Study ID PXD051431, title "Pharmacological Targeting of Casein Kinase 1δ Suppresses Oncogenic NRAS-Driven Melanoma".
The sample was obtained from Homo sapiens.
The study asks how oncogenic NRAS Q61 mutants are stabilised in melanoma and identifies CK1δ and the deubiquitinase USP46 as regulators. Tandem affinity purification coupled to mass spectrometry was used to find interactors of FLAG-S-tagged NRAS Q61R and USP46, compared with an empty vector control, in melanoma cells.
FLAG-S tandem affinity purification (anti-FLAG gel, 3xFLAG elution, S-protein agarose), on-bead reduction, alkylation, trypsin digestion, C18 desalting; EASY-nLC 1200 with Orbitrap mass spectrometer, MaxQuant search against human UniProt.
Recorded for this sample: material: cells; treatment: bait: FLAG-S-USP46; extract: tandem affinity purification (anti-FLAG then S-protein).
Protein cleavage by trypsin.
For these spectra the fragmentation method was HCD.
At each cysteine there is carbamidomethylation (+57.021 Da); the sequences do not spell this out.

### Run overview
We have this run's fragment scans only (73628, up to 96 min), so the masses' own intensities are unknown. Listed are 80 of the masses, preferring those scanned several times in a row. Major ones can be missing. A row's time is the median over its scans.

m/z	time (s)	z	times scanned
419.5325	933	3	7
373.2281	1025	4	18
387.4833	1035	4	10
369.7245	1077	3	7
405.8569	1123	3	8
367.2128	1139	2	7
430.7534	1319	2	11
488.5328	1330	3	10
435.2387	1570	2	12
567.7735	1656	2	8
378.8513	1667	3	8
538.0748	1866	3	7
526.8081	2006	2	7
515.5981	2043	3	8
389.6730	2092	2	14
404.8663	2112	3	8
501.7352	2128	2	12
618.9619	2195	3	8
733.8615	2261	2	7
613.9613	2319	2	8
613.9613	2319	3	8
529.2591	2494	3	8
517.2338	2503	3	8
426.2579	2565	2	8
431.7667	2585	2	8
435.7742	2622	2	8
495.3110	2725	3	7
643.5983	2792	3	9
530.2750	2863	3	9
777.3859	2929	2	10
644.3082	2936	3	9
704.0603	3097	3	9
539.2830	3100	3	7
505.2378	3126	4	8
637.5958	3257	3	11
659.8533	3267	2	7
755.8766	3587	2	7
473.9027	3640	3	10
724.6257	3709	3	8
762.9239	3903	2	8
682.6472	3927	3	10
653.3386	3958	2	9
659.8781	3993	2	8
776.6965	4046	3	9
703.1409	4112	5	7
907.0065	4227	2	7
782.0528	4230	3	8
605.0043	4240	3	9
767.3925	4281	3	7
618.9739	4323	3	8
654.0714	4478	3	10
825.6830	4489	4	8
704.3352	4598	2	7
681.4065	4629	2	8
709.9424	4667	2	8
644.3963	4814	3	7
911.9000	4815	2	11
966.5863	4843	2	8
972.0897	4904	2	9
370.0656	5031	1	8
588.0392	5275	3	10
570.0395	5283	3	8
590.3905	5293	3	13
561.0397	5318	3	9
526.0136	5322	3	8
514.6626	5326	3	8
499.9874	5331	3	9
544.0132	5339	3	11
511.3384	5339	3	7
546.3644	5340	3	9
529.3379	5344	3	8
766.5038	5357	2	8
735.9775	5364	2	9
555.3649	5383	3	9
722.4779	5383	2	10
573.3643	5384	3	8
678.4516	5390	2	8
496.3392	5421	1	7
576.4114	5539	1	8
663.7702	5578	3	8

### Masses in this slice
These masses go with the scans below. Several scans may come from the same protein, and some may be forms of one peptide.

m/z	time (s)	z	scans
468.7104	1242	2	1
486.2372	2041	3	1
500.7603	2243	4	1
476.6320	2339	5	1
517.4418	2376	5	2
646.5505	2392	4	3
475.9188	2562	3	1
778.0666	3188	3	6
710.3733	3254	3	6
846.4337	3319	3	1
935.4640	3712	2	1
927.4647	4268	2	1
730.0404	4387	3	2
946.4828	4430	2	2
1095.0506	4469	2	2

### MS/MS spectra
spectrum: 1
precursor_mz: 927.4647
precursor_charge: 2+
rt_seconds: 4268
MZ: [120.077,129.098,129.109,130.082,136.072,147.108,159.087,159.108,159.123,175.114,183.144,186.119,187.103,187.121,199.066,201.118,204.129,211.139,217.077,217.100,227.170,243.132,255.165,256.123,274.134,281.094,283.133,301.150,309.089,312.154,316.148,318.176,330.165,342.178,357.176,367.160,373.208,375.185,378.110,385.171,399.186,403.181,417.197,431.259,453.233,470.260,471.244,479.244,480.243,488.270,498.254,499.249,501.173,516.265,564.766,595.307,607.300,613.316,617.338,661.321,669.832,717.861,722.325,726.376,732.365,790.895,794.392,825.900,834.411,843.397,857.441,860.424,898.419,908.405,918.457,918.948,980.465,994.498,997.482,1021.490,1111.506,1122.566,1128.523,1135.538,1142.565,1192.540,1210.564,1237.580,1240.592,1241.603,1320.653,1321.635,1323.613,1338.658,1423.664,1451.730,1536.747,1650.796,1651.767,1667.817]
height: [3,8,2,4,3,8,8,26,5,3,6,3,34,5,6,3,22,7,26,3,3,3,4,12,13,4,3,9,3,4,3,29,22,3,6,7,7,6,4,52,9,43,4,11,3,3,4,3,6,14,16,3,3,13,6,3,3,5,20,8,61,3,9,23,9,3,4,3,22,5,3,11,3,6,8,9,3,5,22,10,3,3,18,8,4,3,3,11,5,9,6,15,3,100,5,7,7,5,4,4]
Peaks accounted for: 1338.658 is y_11, 669.832 is y_11(2+), 385.171 is b_4-H2O, 403.181 is b_4, 318.176 is y_3, 726.376 is y_12(2+), 997.482 is y_8, 330.165 is int. SEL, 834.411 is y_14(2+), 617.338 is y_5, 1128.523 is y_9, 498.254 is b_5-H2O, 1321.635 is y_11-NH3, 488.270 is a_5, 516.265 is b_5, 431.259 is y_4, 1237.580 is b_11, 860.424 is y_7, 918.948 is precursor-NH3(2+), 301.150 is y_3-NH3, 732.365 is y_6, 722.325 is int. PIMHQD, 1241.603 is y_10, 661.321 is y_11-NH3(2+), 918.457 is precursor-H2O(2+), 1536.747 is b_13, 1451.730 is y_12, 564.766 is y_9(2+), 1320.653 is y_11-H2O, 375.185 is a_4, 1423.664 is b_12, 843.397 is y_7-NH3, 613.316 is b_6, 1650.796 is b_14, 994.498 is b_9, 1667.817 is y_14, 312.154 is int. SEL-H2O, 790.895 is y_13(2+), 607.300 is int. PIMHQ, 316.148 is int. VSE, 499.249 is y_8(2+), 717.861 is y_12-NH3(2+), 1122.566 is b_10, 857.441 is b_8, 479.244 is int. PIMH, 595.307 is b_6-H2O, 243.132 is int. EL, 825.900 is b_14(2+)
Proposed peptide: SVSELPIMHQDWLNGK
Probability correct: 99%

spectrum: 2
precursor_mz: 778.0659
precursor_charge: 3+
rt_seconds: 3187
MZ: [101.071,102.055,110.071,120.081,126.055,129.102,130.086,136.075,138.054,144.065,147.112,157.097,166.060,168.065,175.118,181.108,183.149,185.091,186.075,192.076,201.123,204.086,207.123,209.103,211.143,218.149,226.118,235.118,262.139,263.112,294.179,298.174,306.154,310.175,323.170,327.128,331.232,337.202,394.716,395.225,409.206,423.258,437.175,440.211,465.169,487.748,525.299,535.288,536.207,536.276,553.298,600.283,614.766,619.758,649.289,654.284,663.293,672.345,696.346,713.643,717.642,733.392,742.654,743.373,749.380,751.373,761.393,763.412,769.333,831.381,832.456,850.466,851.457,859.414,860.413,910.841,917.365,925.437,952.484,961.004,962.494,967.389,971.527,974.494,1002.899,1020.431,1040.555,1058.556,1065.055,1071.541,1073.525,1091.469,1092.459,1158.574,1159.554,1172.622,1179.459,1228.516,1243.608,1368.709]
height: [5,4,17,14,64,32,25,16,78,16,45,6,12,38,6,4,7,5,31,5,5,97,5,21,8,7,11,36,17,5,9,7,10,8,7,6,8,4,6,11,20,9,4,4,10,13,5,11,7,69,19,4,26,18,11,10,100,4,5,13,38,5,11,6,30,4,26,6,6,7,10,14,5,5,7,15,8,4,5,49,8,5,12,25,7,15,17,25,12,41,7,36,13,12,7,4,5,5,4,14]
Peaks accounted for: 204.086 is HexNAc oxonium, 138.054 is HexNAc fragment oxonium, 536.276 is y_9(2+), 961.004 is y_18(2+), 147.112 is y_1, 1071.541 is y_9, 168.065 is HexNAc-2H2O oxonium, 235.118 is int. HP, 129.102 is y_1-H2O, 186.075 is HexNAc-H2O oxonium, 749.380 is y_6, 761.393 is b_8, 974.494 is y_8, 1058.556 is b_11, 130.086 is y_1-NH3, 209.103 is b_2, 553.298 is int. PPVTSA, 1040.555 is b_11-H2O, 110.071 is imm(H), 136.075 is imm(Y), 144.065 is HexNAc fragment oxonium, 1368.709 is y_12, 487.748 is y_8(2+), 1158.574 is y_10, 971.527 is b_10, 1065.055 is Y0(2+), 649.289 is int. PPQPND, 226.118 is int. PQ, 395.225 is int. PPVT, 306.154 is b_3, 423.258 is y_3, 294.179 is int. PPV, 310.175 is y_2, 211.143 is int. PL, 183.149 is int. PL-CO, 298.174 is int. PVT, 323.170 is int. PPQ, 860.413 is y_7-NH3, 157.097 is int. SP-CO, 743.373 is b_8-H2O, 327.128 is int. PND, 952.484 is y_18-NH3(2+), 101.071 is imm(Q), 207.123 is int. HP-CO, 201.123 is int. VT, 733.392 is a_8, 185.091 is int. SP, 181.108 is a_2, 440.211 is int. PNDL, 672.345 is b_7-H2O
Proposed peptide: AHPPVTSAPLSPPQPNDLYK with O-linked sugar of composition HexNAc1 (+203.079 Da) (unlocalised)
Probability correct: 90%

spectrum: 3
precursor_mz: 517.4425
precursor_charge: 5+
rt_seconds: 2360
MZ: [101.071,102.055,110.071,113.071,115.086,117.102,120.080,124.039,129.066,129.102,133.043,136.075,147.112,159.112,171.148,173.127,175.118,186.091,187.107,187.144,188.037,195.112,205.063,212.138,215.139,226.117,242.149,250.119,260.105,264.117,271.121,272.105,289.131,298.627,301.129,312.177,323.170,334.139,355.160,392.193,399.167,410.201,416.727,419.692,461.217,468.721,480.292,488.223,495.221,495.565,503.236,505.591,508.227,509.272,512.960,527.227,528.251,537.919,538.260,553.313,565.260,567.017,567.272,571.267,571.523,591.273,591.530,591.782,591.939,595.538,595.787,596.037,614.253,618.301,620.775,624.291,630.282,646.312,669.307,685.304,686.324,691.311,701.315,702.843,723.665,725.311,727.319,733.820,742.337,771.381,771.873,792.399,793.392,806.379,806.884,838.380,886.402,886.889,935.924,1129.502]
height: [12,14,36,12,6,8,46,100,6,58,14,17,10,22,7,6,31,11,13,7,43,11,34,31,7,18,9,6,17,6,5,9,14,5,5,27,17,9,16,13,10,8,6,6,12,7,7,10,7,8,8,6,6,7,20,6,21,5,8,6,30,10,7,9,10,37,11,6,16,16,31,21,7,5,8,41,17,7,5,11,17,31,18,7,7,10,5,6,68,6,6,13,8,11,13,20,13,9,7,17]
Peaks accounted for: 742.337 is y_12(2+), 120.080 is imm(F), 624.291 is y_15(3+), 591.273 is y_14(3+), 110.071 is imm(H), 205.063 is b_2, 691.311 is y_5, 175.118 is y_1, 565.260 is y_9(2+), 312.177 is y_2, 528.251 is y_4, 838.380 is y_6, 686.324 is y_17(3+), 136.075 is imm(Y), 1129.502 is y_9, 323.170 is int. PPQ, 355.160 is int. PQE, 133.043 is imm(C(cam)), 102.055 is imm(E), 806.884 is y_13(2+) 13C, 886.402 is y_14(2+), 101.071 is imm(Q), 685.304 is y_11-NH3(2+), 806.379 is y_13(2+), 399.167 is b_4, 488.223 is y_7(2+), 620.775 is y_10-H2O(2+), 410.201 is int. PPQS, 935.924 is y_15(2+), 509.272 is int. PPQSV, 495.221 is y_12(3+), 614.253 is b_6, 508.227 is y_8-NH3(2+), 733.820 is y_12-NH3(2+), 419.692 is y_6(2+), 527.227 is b_5, 537.919 is y_13(3+)
Proposed peptide: GM(+15.99)PPQSVVCKPQEPGHFYSEHR
Probability correct: 99%

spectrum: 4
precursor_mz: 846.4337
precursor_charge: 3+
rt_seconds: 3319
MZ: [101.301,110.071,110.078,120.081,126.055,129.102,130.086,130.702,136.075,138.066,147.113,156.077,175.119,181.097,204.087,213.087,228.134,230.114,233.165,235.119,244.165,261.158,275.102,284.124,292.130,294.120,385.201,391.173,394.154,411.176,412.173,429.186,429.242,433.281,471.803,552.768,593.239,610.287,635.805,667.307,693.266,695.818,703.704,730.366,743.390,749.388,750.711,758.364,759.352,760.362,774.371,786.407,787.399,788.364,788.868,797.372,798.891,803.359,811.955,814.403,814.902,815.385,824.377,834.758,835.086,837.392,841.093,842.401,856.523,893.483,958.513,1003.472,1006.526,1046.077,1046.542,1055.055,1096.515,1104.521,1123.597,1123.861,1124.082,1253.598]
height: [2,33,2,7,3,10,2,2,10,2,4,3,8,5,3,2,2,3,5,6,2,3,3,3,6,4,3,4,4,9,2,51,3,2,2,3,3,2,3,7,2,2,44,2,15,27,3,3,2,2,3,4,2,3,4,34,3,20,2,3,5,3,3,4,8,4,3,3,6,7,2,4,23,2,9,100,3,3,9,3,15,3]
Peaks accounted for: 1055.055 is y_20(2+), 429.186 is b_3, 703.704 is y_20(3+), 110.071 is imm(H), 1006.526 is y_19(2+), 136.075 is imm(Y), 1046.542 is y_20-NH3(2+), 1123.597 is y_21(2+), 411.176 is b_3-H2O, 175.119 is y_1, 893.483 is y_17(2+), 292.130 is b_2, 235.119 is int. HP, 856.523 is y_8, 275.102 is b_2-NH3, 635.805 is b_11(2+), 429.242 is y_4-NH3, 811.955 is y_16(2+)
Proposed peptide: YQHPPEYGAARPAQDISLPLSAR
Probability correct: 90%

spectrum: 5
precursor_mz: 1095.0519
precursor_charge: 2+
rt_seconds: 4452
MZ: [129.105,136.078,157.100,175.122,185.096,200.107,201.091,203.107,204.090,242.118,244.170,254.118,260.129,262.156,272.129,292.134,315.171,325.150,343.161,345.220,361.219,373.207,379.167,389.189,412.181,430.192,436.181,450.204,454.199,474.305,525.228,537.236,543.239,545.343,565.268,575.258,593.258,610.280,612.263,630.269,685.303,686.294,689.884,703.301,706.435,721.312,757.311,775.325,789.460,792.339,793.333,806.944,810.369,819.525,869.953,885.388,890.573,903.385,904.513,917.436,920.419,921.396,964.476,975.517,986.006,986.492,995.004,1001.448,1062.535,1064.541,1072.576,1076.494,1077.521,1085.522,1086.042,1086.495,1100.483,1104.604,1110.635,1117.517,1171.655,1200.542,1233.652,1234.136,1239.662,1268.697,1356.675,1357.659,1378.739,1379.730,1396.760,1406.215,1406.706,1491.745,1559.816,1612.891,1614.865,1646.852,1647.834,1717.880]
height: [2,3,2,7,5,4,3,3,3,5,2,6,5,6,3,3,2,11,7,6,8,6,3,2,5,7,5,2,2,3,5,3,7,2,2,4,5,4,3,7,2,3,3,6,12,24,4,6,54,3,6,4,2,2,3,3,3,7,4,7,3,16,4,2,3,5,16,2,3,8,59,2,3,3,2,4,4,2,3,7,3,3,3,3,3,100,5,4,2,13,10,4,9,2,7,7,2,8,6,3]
Peaks accounted for: 1268.697 is y_12, 1072.576 is y_10, 789.460 is y_7, 995.004 is y_19(2+), 921.396 is b_9, 1379.730 is y_13-NH3, 1396.760 is y_13, 1646.852 is y_15, 361.219 is y_3, 903.385 is b_9-H2O, 1117.517 is b_11, 1559.816 is y_14, 430.192 is int. PSSAS, 630.269 is b_7, 343.161 is int. PSSA, 543.239 is b_6, 793.333 is b_8, 262.156 is y_2, 775.325 is b_8-H2O, 525.228 is b_6-H2O, 986.492 is y_19-NH3(2+), 593.258 is int. PSSASY, 1100.483 is b_11-NH3, 136.078 is imm(Y), 1171.655 is y_11, 474.305 is y_4, 1717.880 is y_16, 612.263 is b_7-H2O, 986.006 is y_19-H2O(2+), 689.884 is y_13-H2O(2+), 201.091 is b_2, 1086.042 is precursor-H2O(2+), 545.343 is y_5, 454.199 is b_5-H2O, 975.517 is y_9, 1378.739 is y_13-H2O
Proposed peptide: AQ(+0.98)PSSASYQPVPADPFAIVSR
Probability correct: 98%

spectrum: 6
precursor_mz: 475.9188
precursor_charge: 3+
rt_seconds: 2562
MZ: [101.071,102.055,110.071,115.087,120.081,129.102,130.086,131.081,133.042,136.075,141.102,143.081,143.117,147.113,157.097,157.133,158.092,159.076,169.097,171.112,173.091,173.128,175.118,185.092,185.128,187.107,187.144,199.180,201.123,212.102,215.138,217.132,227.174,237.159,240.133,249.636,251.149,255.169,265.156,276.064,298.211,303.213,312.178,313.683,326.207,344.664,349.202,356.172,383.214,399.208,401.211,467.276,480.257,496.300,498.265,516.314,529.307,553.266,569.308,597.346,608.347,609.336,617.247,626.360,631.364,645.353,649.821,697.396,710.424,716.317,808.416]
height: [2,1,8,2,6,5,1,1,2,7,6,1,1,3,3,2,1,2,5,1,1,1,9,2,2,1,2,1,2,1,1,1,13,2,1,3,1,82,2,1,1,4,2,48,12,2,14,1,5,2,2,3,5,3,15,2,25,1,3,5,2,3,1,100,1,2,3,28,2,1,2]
Peaks accounted for: 175.118 is y_1, 110.071 is imm(H), 120.081 is imm(F), 383.214 is y_3, 597.346 is y_5, 496.300 is y_4, 312.178 is y_2, 710.424 is y_6, 133.042 is imm(C(cam)), 716.317 is b_6, 356.172 is b_3, 617.247 is b_5, 158.092 is y_1-NH3
Proposed peptide: FAHCTVLTIAHR
Probability correct: 90%

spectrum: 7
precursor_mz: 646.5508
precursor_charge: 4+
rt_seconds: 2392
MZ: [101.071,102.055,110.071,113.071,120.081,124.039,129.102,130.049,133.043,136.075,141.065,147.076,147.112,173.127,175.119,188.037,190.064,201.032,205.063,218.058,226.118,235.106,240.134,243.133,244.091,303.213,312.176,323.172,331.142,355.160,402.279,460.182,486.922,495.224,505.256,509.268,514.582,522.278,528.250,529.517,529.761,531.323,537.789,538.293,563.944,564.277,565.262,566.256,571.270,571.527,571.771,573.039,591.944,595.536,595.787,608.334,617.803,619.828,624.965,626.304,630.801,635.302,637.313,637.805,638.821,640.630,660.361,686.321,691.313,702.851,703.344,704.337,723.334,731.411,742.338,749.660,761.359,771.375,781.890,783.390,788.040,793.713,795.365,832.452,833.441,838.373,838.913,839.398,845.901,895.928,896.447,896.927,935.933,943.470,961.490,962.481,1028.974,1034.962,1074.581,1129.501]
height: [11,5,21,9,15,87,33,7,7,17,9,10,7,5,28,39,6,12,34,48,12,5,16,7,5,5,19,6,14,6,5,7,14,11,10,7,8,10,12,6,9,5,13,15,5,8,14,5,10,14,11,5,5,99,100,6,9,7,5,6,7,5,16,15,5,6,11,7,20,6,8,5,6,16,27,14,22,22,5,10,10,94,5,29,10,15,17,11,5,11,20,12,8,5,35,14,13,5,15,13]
Same neutral mass as scan 3, in a different charge state. Recurring here: scan 3's y_5, y_6, y_9, y_9(2+), y_12(2+), y_12(3+), y_15(2+) and y_17(3+).
Peaks accounted for: 595.787 is y_20(4+) 13C, 595.536 is y_20(4+), 793.713 is y_20(3+), 205.063 is b_2, 175.119 is y_1, 742.338 is y_12(2+), 761.359 is y_19(3+), 110.071 is imm(H), 691.313 is y_5, 312.176 is y_2, 136.075 is imm(Y), 120.081 is imm(F), 838.373 is y_6, 565.262 is y_9(2+), 1028.974 is y_17(2+), 1129.501 is y_9, 528.250 is y_4, 101.071 is imm(Q), 495.224 is y_12(3+), 571.270 is y_19(4+), 141.065 is b_2-CH4SO, 935.933 is y_15(2+), 509.268 is int. PPQSV, 133.043 is imm(C(cam)), 686.321 is y_17(3+), 608.334 is int. PPQSVV, 323.172 is int. PPQ, 355.160 is int. PQE, 795.365 is b_8-NH3, 102.055 is imm(E)
Proposed peptide: GM(+15.99)PPQSVVCKPQEPGHFYSEHR
Probability correct: 99%

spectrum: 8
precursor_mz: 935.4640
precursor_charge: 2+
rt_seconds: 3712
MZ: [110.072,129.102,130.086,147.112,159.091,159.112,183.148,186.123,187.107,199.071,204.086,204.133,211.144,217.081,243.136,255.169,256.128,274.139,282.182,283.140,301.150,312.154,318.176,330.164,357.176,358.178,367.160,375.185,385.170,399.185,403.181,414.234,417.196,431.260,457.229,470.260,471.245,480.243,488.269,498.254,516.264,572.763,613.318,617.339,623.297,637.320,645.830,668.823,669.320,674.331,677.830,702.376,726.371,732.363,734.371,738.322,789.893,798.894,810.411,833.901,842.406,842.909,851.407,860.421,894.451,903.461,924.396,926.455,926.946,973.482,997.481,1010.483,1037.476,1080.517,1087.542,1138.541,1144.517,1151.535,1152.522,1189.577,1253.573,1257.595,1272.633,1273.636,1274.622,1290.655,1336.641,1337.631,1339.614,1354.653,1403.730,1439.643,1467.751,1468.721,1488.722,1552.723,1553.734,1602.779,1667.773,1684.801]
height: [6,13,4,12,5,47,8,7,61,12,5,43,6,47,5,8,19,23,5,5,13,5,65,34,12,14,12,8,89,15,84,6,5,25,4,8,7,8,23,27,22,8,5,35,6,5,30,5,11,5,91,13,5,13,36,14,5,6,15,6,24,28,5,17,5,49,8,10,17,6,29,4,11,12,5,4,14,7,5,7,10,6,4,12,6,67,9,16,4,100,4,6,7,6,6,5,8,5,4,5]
Relative to scan 1, the neutral mass is about 16.00 Da heavier. Shared peaks include that scan's b_5, b_6, y_3, y_4, y_5, y_6, y_7 and y_8. Shifted by that mass: that scan's b_9 to 1010.483, b_10 to 1138.541, b_11 to 1253.573, b_12 to 1439.643, b_13 to 1552.723.
Peaks accounted for: 1354.653 is y_11, 677.830 is y_11(2+), 385.170 is b_4-H2O, 403.181 is b_4, 1290.655 is y_11-CH4SO, 318.176 is y_3, 187.107 is b_2, 903.461 is precursor-CH4SO(2+), 159.112 is a_2, 217.081 is int. SE, 204.133 is y_2, 734.371 is y_12(2+), 617.339 is y_5, 330.164 is int. SEL, 645.830 is y_11-CH4SO(2+), 997.481 is y_8, 842.909 is y_14(2+) 13C, 498.254 is b_5-H2O, 431.260 is y_4, 842.406 is y_14(2+), 274.139 is b_3, 488.269 is a_5, 516.264 is b_5, 256.128 is b_3-H2O, 926.946 is precursor-NH3(2+), 860.421 is y_7, 1337.631 is y_11-NH3, 810.411 is y_14-CH4SO(2+), 1144.517 is y_9, 358.178 is int. PIM(+15.99), 738.322 is int. PIM(+15.99)HQD, 129.102 is y_1-H2O, 732.363 is y_6, 301.150 is y_3-NH3, 702.376 is y_12-CH4SO(2+), 147.112 is y_1, 1080.517 is y_9-CH4SO, 199.071 is int. SE-H2O, 669.320 is y_11-NH3(2+), 1253.573 is b_11, 926.455 is precursor-H2O(2+), 1336.641 is y_11-H2O, 572.763 is y_9(2+), 183.148 is int. LP-CO, 375.185 is a_4, 1553.734 is b_13 13C, 1189.577 is b_11-CH4SO, 1467.751 is y_12, 186.123 is y_2-H2O, 1257.595 is y_10, 833.901 is b_14(2+), 211.144 is int. LP, 623.297 is int. PIM(+15.99)HQ, 798.894 is y_13(2+), 110.072 is imm(H), 1439.643 is b_12, 414.234 is y_4-NH3, 1552.723 is b_13, 613.318 is b_6, 312.154 is int. SEL-H2O, 789.893 is y_13-H2O(2+), 159.091 is imm(W), 1602.779 is b_14-CH4SO, 668.823 is y_11-H2O(2+), 1138.541 is b_10, 1403.730 is y_12-CH4SO, 1010.483 is b_9, 130.086 is y_1-NH3
Proposed peptide: SVSELPIM(+15.99)HQDWLNGK
Probability correct: 99%

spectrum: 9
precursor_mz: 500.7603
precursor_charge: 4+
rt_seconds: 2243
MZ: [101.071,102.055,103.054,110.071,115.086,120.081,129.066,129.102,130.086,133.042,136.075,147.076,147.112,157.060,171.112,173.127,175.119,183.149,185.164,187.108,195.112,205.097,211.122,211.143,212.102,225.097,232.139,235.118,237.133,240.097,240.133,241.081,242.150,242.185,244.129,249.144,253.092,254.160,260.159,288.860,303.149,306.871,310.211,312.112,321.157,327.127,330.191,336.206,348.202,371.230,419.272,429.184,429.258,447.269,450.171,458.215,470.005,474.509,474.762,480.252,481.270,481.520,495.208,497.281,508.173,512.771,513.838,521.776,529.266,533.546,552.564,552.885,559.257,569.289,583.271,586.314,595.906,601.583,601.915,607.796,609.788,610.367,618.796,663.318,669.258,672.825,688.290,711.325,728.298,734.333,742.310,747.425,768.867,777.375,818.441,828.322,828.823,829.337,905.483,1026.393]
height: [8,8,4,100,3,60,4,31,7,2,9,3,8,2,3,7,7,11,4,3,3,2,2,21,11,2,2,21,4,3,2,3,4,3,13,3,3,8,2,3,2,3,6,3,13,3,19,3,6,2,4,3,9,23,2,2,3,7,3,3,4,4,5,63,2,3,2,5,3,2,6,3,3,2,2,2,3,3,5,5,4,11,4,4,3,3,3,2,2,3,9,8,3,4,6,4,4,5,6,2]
Peaks accounted for: 110.071 is imm(H), 497.281 is y_4, 447.269 is b_4, 235.118 is b_2, 211.143 is int. PL, 330.191 is b_3-H2O, 244.129 is y_2, 183.149 is int. PL-CO, 610.367 is y_5, 212.102 is int. PN, 429.258 is b_4-H2O, 747.425 is y_6, 101.071 is imm(Q), 254.160 is int. PR, 310.211 is int. PLV, 348.202 is b_3, 905.483 is y_8, 607.796 is y_11(2+), 521.776 is y_9(2+), 618.796 is b_12-NH3(2+), 777.375 is y_14(2+), 419.272 is a_4, 663.318 is y_12-NH3(2+), 129.066 is y_1-H2O, 768.867 is y_14-NH3(2+), 480.252 is y_4-NH3, 253.092 is int. DH, 147.076 is y_1, 512.771 is y_9-H2O(2+), 249.144 is y_4(2+), 225.097 is int. HS, 586.314 is b_16(3+), 583.271 is b_11-NH3(2+)
Proposed peptide: HPLVPNQGDHSAHLPRPQ
Probability correct: 99%

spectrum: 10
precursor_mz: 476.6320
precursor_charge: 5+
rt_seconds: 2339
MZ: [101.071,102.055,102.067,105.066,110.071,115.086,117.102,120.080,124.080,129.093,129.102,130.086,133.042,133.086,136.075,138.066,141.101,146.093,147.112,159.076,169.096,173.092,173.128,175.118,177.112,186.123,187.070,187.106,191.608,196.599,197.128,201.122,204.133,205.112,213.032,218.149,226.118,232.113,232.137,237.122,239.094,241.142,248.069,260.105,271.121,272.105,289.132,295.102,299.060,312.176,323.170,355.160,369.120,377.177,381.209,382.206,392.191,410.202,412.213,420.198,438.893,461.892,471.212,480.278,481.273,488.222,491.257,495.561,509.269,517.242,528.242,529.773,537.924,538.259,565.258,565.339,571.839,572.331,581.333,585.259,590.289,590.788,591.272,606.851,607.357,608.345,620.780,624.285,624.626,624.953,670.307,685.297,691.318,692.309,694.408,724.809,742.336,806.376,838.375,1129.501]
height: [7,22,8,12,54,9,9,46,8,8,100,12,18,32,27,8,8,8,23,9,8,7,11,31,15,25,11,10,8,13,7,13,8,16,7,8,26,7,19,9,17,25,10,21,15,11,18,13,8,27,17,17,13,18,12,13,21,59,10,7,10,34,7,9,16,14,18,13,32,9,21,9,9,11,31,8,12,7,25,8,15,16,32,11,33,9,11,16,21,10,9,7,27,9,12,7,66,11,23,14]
Against scan 7, this peptide measures about 204.05 Da lighter. The peaks in common include scan 7's y_1, y_2, y_4, y_5, y_6, y_9, y_9(2+) and y_12(2+).
Peaks accounted for: 742.336 is y_12(2+), 410.202 is b_4, 110.071 is imm(H), 120.080 is imm(F), 509.269 is b_5, 591.272 is y_14(3+), 175.118 is y_1, 565.258 is y_9(2+), 312.176 is y_2, 691.318 is y_5, 136.075 is imm(Y), 838.375 is y_6, 102.055 is imm(E), 392.191 is b_4-H2O, 528.242 is y_4, 133.042 is imm(C(cam)), 491.257 is b_5-H2O, 377.177 is y_9(3+), 323.170 is b_3, 355.160 is int. PQE, 624.285 is y_15(3+), 481.273 is a_5, 1129.501 is y_9, 488.222 is y_7(2+), 382.206 is a_4, 806.376 is y_13(2+), 620.780 is y_10-H2O(2+), 538.259 is y_13(3+) 13C, 608.345 is b_6, 537.924 is y_13(3+), 685.297 is y_11-NH3(2+), 101.071 is imm(Q), 420.198 is y_10(3+)
Proposed peptide: PPQSVVCKPQEPGHFYSEHR
Probability correct: 99%

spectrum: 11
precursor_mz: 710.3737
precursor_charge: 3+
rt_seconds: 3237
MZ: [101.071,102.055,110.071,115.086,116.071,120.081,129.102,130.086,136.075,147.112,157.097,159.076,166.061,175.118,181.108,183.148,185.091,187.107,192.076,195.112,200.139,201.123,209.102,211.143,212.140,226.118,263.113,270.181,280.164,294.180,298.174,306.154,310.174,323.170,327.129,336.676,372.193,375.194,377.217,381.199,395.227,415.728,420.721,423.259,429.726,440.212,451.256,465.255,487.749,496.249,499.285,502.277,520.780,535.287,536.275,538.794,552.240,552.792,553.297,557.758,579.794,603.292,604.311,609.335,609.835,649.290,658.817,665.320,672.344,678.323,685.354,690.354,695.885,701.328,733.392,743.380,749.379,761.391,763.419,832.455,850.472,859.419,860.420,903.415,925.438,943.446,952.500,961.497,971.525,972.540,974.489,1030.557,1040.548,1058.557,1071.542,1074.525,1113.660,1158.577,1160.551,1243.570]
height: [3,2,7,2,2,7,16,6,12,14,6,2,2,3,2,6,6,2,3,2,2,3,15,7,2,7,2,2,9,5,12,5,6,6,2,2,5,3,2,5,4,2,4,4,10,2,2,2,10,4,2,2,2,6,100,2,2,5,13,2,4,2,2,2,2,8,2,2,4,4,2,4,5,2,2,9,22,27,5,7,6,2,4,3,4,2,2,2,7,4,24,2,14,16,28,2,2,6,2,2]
Peaks accounted for: 536.275 is y_9(2+), 1071.542 is y_9, 761.391 is b_8, 974.489 is y_8, 749.379 is y_6, 1058.557 is b_11, 129.102 is y_1-H2O, 209.102 is b_2, 147.112 is y_1, 1040.548 is b_11-H2O, 553.297 is int. PPVTSA, 136.075 is imm(Y), 298.174 is int. PVT, 487.749 is y_8(2+), 429.726 is b_9(2+), 280.164 is int. PVT-H2O, 743.380 is b_8-H2O, 649.290 is int. PPQPND, 110.071 is imm(H), 226.118 is int. PQ, 971.525 is b_10, 211.143 is int. PL, 183.148 is int. PL-CO, 323.170 is int. PPQ, 130.086 is y_1-NH3, 1158.577 is y_10, 185.091 is int. SP, 157.097 is int. SP-CO, 310.174 is y_2, 372.193 is b_8-H2O(2+), 381.199 is b_8(2+), 306.154 is b_3, 294.180 is int. PPV, 579.794 is y_10(2+), 423.259 is y_3, 420.721 is b_9-H2O(2+), 690.354 is b_7, 395.227 is int. PPVT, 672.344 is b_7-H2O, 201.123 is int. VT, 101.071 is imm(Q), 375.194 is y_6(2+), 1030.557 is a_11, 440.212 is int. PNDL, 502.277 is b_5, 733.392 is a_8, 195.112 is int. PP, 159.076 is int. SA, 336.676 is b_7-H2O(2+), 520.780 is b_11-H2O(2+), 552.240 is int. PQPND, 665.320 is int. PQPNDL, 181.108 is a_2, 327.129 is int. PND, 859.419 is y_7-H2O
Proposed peptide: AHPPVTSAPLSPPQPNDLYK
Probability correct: 99%

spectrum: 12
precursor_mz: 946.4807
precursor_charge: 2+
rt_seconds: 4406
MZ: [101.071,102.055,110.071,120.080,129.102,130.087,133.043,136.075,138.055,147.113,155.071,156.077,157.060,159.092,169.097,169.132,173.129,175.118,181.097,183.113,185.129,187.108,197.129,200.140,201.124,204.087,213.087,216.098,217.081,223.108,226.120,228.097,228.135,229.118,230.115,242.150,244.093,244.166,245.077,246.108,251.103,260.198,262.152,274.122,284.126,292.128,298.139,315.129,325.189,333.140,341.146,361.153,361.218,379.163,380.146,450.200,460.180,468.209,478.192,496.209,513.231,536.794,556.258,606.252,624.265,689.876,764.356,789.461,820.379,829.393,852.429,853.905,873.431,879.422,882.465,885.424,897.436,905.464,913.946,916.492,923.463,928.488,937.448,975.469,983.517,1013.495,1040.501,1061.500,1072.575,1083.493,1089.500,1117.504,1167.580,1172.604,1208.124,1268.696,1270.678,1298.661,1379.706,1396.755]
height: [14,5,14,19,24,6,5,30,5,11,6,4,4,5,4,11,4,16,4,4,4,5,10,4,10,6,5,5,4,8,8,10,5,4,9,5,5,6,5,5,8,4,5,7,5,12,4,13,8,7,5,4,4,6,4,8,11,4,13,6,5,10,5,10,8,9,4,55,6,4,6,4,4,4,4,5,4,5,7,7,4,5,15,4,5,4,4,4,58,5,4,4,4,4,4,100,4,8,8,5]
Relative to scan 5, this peptide measures about 297.14 Da lighter. Recurring here: that scan's y_2, y_3, y_7, y_10, y_12 and y_13. Shifted by that mass: scan 5's b_9 to 624.265 (b_6 here), b_11 to 820.379 (b_8 here).
Peaks accounted for: 1268.696 is y_12, 1072.575 is y_10, 789.461 is y_7, 136.075 is imm(Y), 120.080 is imm(F), 175.118 is y_1, 101.071 is imm(Q), 478.192 is b_5-H2O, 315.129 is b_4-H2O, 292.128 is int. YQ, 169.132 is int. PV-CO, 228.097 is b_3-H2O, 197.129 is int. PV, 606.252 is b_6-H2O, 536.794 is y_10(2+), 689.876 is y_13-H2O(2+), 325.189 is int. QPV, 251.103 is int. SY, 226.120 is int. QP, 223.108 is int. SY-CO, 624.265 is b_6, 450.200 is int. ASYQ, 333.140 is b_4, 379.163 is int. SYQ, 496.209 is b_5, 820.379 is b_8, 262.152 is y_2, 284.126 is int. PAD, 1396.755 is y_13, 213.087 is int. DP, 246.108 is b_3, 187.108 is int. VS, 157.060 is b_2-H2O, 361.218 is y_3, 468.209 is a_5, 169.097 is int. PA, 185.129 is int. AI
Proposed peptide: SSASYQPVPADPFAIVSR
Probability correct: 99%

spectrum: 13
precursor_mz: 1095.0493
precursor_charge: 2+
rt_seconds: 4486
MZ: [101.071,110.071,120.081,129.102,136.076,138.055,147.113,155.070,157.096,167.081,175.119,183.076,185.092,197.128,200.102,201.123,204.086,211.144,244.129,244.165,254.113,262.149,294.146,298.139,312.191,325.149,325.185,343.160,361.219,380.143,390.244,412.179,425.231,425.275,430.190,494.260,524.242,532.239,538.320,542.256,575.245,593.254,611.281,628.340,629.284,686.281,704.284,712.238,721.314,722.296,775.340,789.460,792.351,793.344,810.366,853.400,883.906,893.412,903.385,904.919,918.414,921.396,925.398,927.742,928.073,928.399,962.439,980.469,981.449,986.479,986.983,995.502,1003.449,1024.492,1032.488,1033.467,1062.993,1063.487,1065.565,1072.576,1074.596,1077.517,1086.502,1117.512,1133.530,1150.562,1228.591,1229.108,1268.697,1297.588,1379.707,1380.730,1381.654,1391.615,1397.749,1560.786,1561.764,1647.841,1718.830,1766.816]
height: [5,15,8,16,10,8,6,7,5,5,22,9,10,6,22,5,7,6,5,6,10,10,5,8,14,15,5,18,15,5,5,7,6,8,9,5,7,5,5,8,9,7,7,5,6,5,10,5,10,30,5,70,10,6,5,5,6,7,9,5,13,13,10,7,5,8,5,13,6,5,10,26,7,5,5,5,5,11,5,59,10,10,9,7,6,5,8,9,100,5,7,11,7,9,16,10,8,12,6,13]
The same precursor as scan 5. A modification may sit on another residue here, which would move the fragments between the two sites. The peaks in common include that scan's b_9, b_11, y_2, y_3, y_7, y_10 and y_12.
Peaks accounted for: 1268.697 is y_12, 789.460 is y_7, 1072.576 is y_10, 995.502 is y_19(2+), 200.102 is b_2, 175.119 is y_1, 343.160 is int. PSSA, 1397.749 is y_13, 361.219 is y_3, 921.396 is b_9, 1647.841 is y_15, 1380.730 is y_13-NH3, 262.149 is y_2, 1560.786 is y_14, 136.076 is imm(Y), 185.092 is int. PS, 986.983 is y_19-NH3(2+), 792.351 is b_8, 903.385 is b_9-H2O, 183.076 is b_2-NH3, 430.190 is int. PSSAS, 120.081 is imm(F), 542.256 is b_6, 524.242 is b_6-H2O, 593.254 is int. PSSASY, 1117.512 is b_11, 611.281 is b_7-H2O, 197.128 is int. PV, 629.284 is b_7, 167.081 is int. PS-H2O, 380.143 is int. SYQ(+0.98), 157.096 is int. PS-CO, 986.479 is y_19-H2O(2+), 101.071 is imm(Q)
Proposed peptide: AQPSSASYQ(+0.98)PVPADPFAIVSR
Probability correct: 99%

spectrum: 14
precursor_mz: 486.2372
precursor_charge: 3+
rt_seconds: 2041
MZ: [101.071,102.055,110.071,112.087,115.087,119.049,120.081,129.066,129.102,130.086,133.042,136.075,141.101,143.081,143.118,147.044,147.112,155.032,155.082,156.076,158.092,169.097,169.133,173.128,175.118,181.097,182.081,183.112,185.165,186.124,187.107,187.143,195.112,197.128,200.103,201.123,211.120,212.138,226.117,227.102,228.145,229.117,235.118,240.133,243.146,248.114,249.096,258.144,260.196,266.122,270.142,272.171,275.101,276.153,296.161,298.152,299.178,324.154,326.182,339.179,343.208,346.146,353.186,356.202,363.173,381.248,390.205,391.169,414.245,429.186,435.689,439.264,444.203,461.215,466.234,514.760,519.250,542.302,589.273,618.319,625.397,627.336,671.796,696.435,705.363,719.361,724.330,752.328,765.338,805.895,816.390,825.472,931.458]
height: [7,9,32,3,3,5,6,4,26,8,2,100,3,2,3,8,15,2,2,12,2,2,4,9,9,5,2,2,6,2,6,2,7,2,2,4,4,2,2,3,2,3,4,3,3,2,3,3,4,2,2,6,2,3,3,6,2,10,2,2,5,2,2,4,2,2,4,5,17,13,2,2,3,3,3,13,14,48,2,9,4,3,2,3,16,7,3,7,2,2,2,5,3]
Relative to scan 4, the neutral mass is about 1080.59 Da lighter. The peaks in common include that scan's b_3. Shifted by that mass, divided by the ion's charge: scan 4's y_17(2+) to 353.186 (y_7(2+) here), y_19(2+) to 466.234 (y_9(2+) here), y_20(2+) to 514.760 (y_10(2+) here).
Peaks accounted for: 136.075 is imm(Y), 542.302 is y_6, 110.071 is imm(H), 414.245 is y_4, 705.363 is y_7, 429.186 is b_3, 514.760 is y_10(2+), 324.154 is int. PPE, 102.055 is imm(E), 195.112 is int. PP, 101.071 is imm(Q), 752.328 is b_6, 187.107 is y_2, 343.208 is y_3, 129.066 is int. GA, 235.118 is int. HP, 356.202 is int. GAAR, 461.215 is int. HPPE, 115.087 is int. AA-CO, 931.458 is y_9, 227.102 is int. PE, 466.234 is y_9(2+), 243.146 is y_5(2+), 112.087 is imm(R-NH3), 326.182 is y_3-NH3, 169.097 is y_2-H2O, 816.390 is y_8-H2O, 266.122 is int. QH, 143.081 is int. AA, 228.145 is int. AR, 200.103 is int. GAA, 275.101 is b_2-NH3, 353.186 is y_7(2+)
Proposed peptide: YQHPPEYGAARPA
Probability correct: 99%

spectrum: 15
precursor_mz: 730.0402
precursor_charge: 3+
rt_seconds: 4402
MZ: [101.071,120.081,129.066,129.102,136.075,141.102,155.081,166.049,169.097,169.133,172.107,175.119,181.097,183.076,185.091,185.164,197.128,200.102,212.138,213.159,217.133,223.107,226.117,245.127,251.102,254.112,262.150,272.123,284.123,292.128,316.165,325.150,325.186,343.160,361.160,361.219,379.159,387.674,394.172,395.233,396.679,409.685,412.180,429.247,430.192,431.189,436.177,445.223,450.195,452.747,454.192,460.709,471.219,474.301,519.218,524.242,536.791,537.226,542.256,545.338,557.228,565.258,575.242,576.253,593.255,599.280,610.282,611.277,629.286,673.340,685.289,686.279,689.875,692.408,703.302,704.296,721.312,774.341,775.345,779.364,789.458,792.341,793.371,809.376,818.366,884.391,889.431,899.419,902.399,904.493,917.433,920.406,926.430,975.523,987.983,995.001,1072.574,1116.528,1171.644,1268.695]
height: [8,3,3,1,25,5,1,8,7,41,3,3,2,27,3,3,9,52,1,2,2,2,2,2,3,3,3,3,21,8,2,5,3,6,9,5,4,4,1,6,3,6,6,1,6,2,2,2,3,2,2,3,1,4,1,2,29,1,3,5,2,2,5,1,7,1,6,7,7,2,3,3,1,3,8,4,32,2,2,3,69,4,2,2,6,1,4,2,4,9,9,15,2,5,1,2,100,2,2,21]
Relative to scan 13, the neutral mass is about 0.99 Da lighter. Shared peaks include scan 13's b_6, b_7, y_1, y_2, y_3, y_7, y_10 and y_12. Shifted by that mass, divided by the ion's charge: scan 13's b_9 to 920.406, b_11 to 1116.528, y_19(2+) to 995.001.
Peaks accounted for: 1072.574 is y_10, 789.458 is y_7, 200.102 is b_2, 169.133 is int. PV-CO, 536.791 is y_10(2+), 183.076 is b_2-NH3, 136.075 is imm(Y), 284.123 is int. PAD, 1268.695 is y_12, 920.406 is b_9, 904.493 is y_8, 197.128 is int. PV, 101.071 is imm(Q), 292.128 is int. YQ, 629.286 is b_7, 611.277 is b_7-H2O, 169.097 is int. PA, 593.255 is int. PSSASY, 430.192 is int. PSSAS, 395.233 is y_7(2+), 343.160 is int. PSSA, 975.523 is y_9, 141.102 is int. PA-CO, 545.338 is y_5, 361.219 is y_3, 474.301 is y_4, 902.399 is b_9-H2O, 379.159 is int. SYQ, 692.408 is y_6, 175.119 is y_1, 254.112 is int. PSS-H2O, 542.256 is b_6, 172.107 is a_2, 185.091 is int. PS, 120.081 is imm(F), 272.123 is int. PSS, 325.186 is int. QPV, 185.164 is int. IV-CO, 262.150 is y_2, 251.102 is int. SY, 450.195 is int. ASYQ, 1171.644 is y_11, 454.192 is b_5-NH3, 1116.528 is b_11, 316.165 is int. PFA, 524.242 is b_6-H2O, 774.341 is b_8-H2O, 223.107 is int. SY-CO, 431.189 is int. ADPF, 226.117 is int. QP, 245.127 is y_2-NH3, 995.001 is y_19(2+), 452.747 is y_8(2+), 213.159 is int. IV, 599.280 is int. PADPFA, 471.219 is b_5, 429.247 is int. PFAI, 689.875 is y_13-H2O(2+)
Proposed peptide: AQPSSASYQPVPADPFAIVSR
Probability correct: 99%

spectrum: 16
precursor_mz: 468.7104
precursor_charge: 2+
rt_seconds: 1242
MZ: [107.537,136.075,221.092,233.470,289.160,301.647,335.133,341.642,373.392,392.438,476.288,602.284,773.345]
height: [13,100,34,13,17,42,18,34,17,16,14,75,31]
Peaks accounted for: 136.075 is imm(Y), 602.284 is y_5, 301.647 is y_5(2+), 221.092 is b_2, 773.345 is y_7, 335.133 is b_3, 289.160 is y_2
Proposed peptide: YGNPSENR
Probability correct: 98%

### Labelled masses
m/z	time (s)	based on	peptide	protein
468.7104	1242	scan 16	YGNPSENR	AMOT
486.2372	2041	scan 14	YQHPPEYGAARPA	AMOT
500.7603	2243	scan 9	HPLVPNQGDHSAHLPRPQ	AMOT
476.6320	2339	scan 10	PPQSVVCKPQEPGHFYSEHR	AMOT
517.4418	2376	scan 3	GM(+15.99)PPQSVVCKPQEPGHFYSEHR	AMOT
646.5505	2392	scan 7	GM(+15.99)PPQSVVCKPQEPGHFYSEHR	AMOT
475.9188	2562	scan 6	FAHCTVLTIAHR	ABCC4 (or a close relative)
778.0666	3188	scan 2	AHPPVTSAPLSPPQPNDLYK plus O-linked sugar of composition HexNAc1 (+203.079 Da), site not determined	AMOT
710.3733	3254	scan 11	AHPPVTSAPLSPPQPNDLYK	AMOT
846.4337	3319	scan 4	YQHPPEYGAARPAQDISLPLSAR	AMOT
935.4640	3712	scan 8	SVSELPIM(+15.99)HQDWLNGK	-
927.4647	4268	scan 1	SVSELPIMHQDWLNGK	-
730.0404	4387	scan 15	AQPSSASYQPVPADPFAIVSR	AMOT
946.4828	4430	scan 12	SSASYQPVPADPFAIVSR	AMOT
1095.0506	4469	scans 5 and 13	AQPSSASYQ(+0.98)PVPADPFAIVSR	AMOT

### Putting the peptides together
- Scans 2, 3, 4, 5, 7, 9, 10, 11, 12, 13, 14, 15 and 16: 9 peptides of Angiomotin (AMOT, Q4VCS5). These scans cover residues 25-32, 190-209, 246-267, 281-303, 336-353 and 413-433 of its 1084 residues.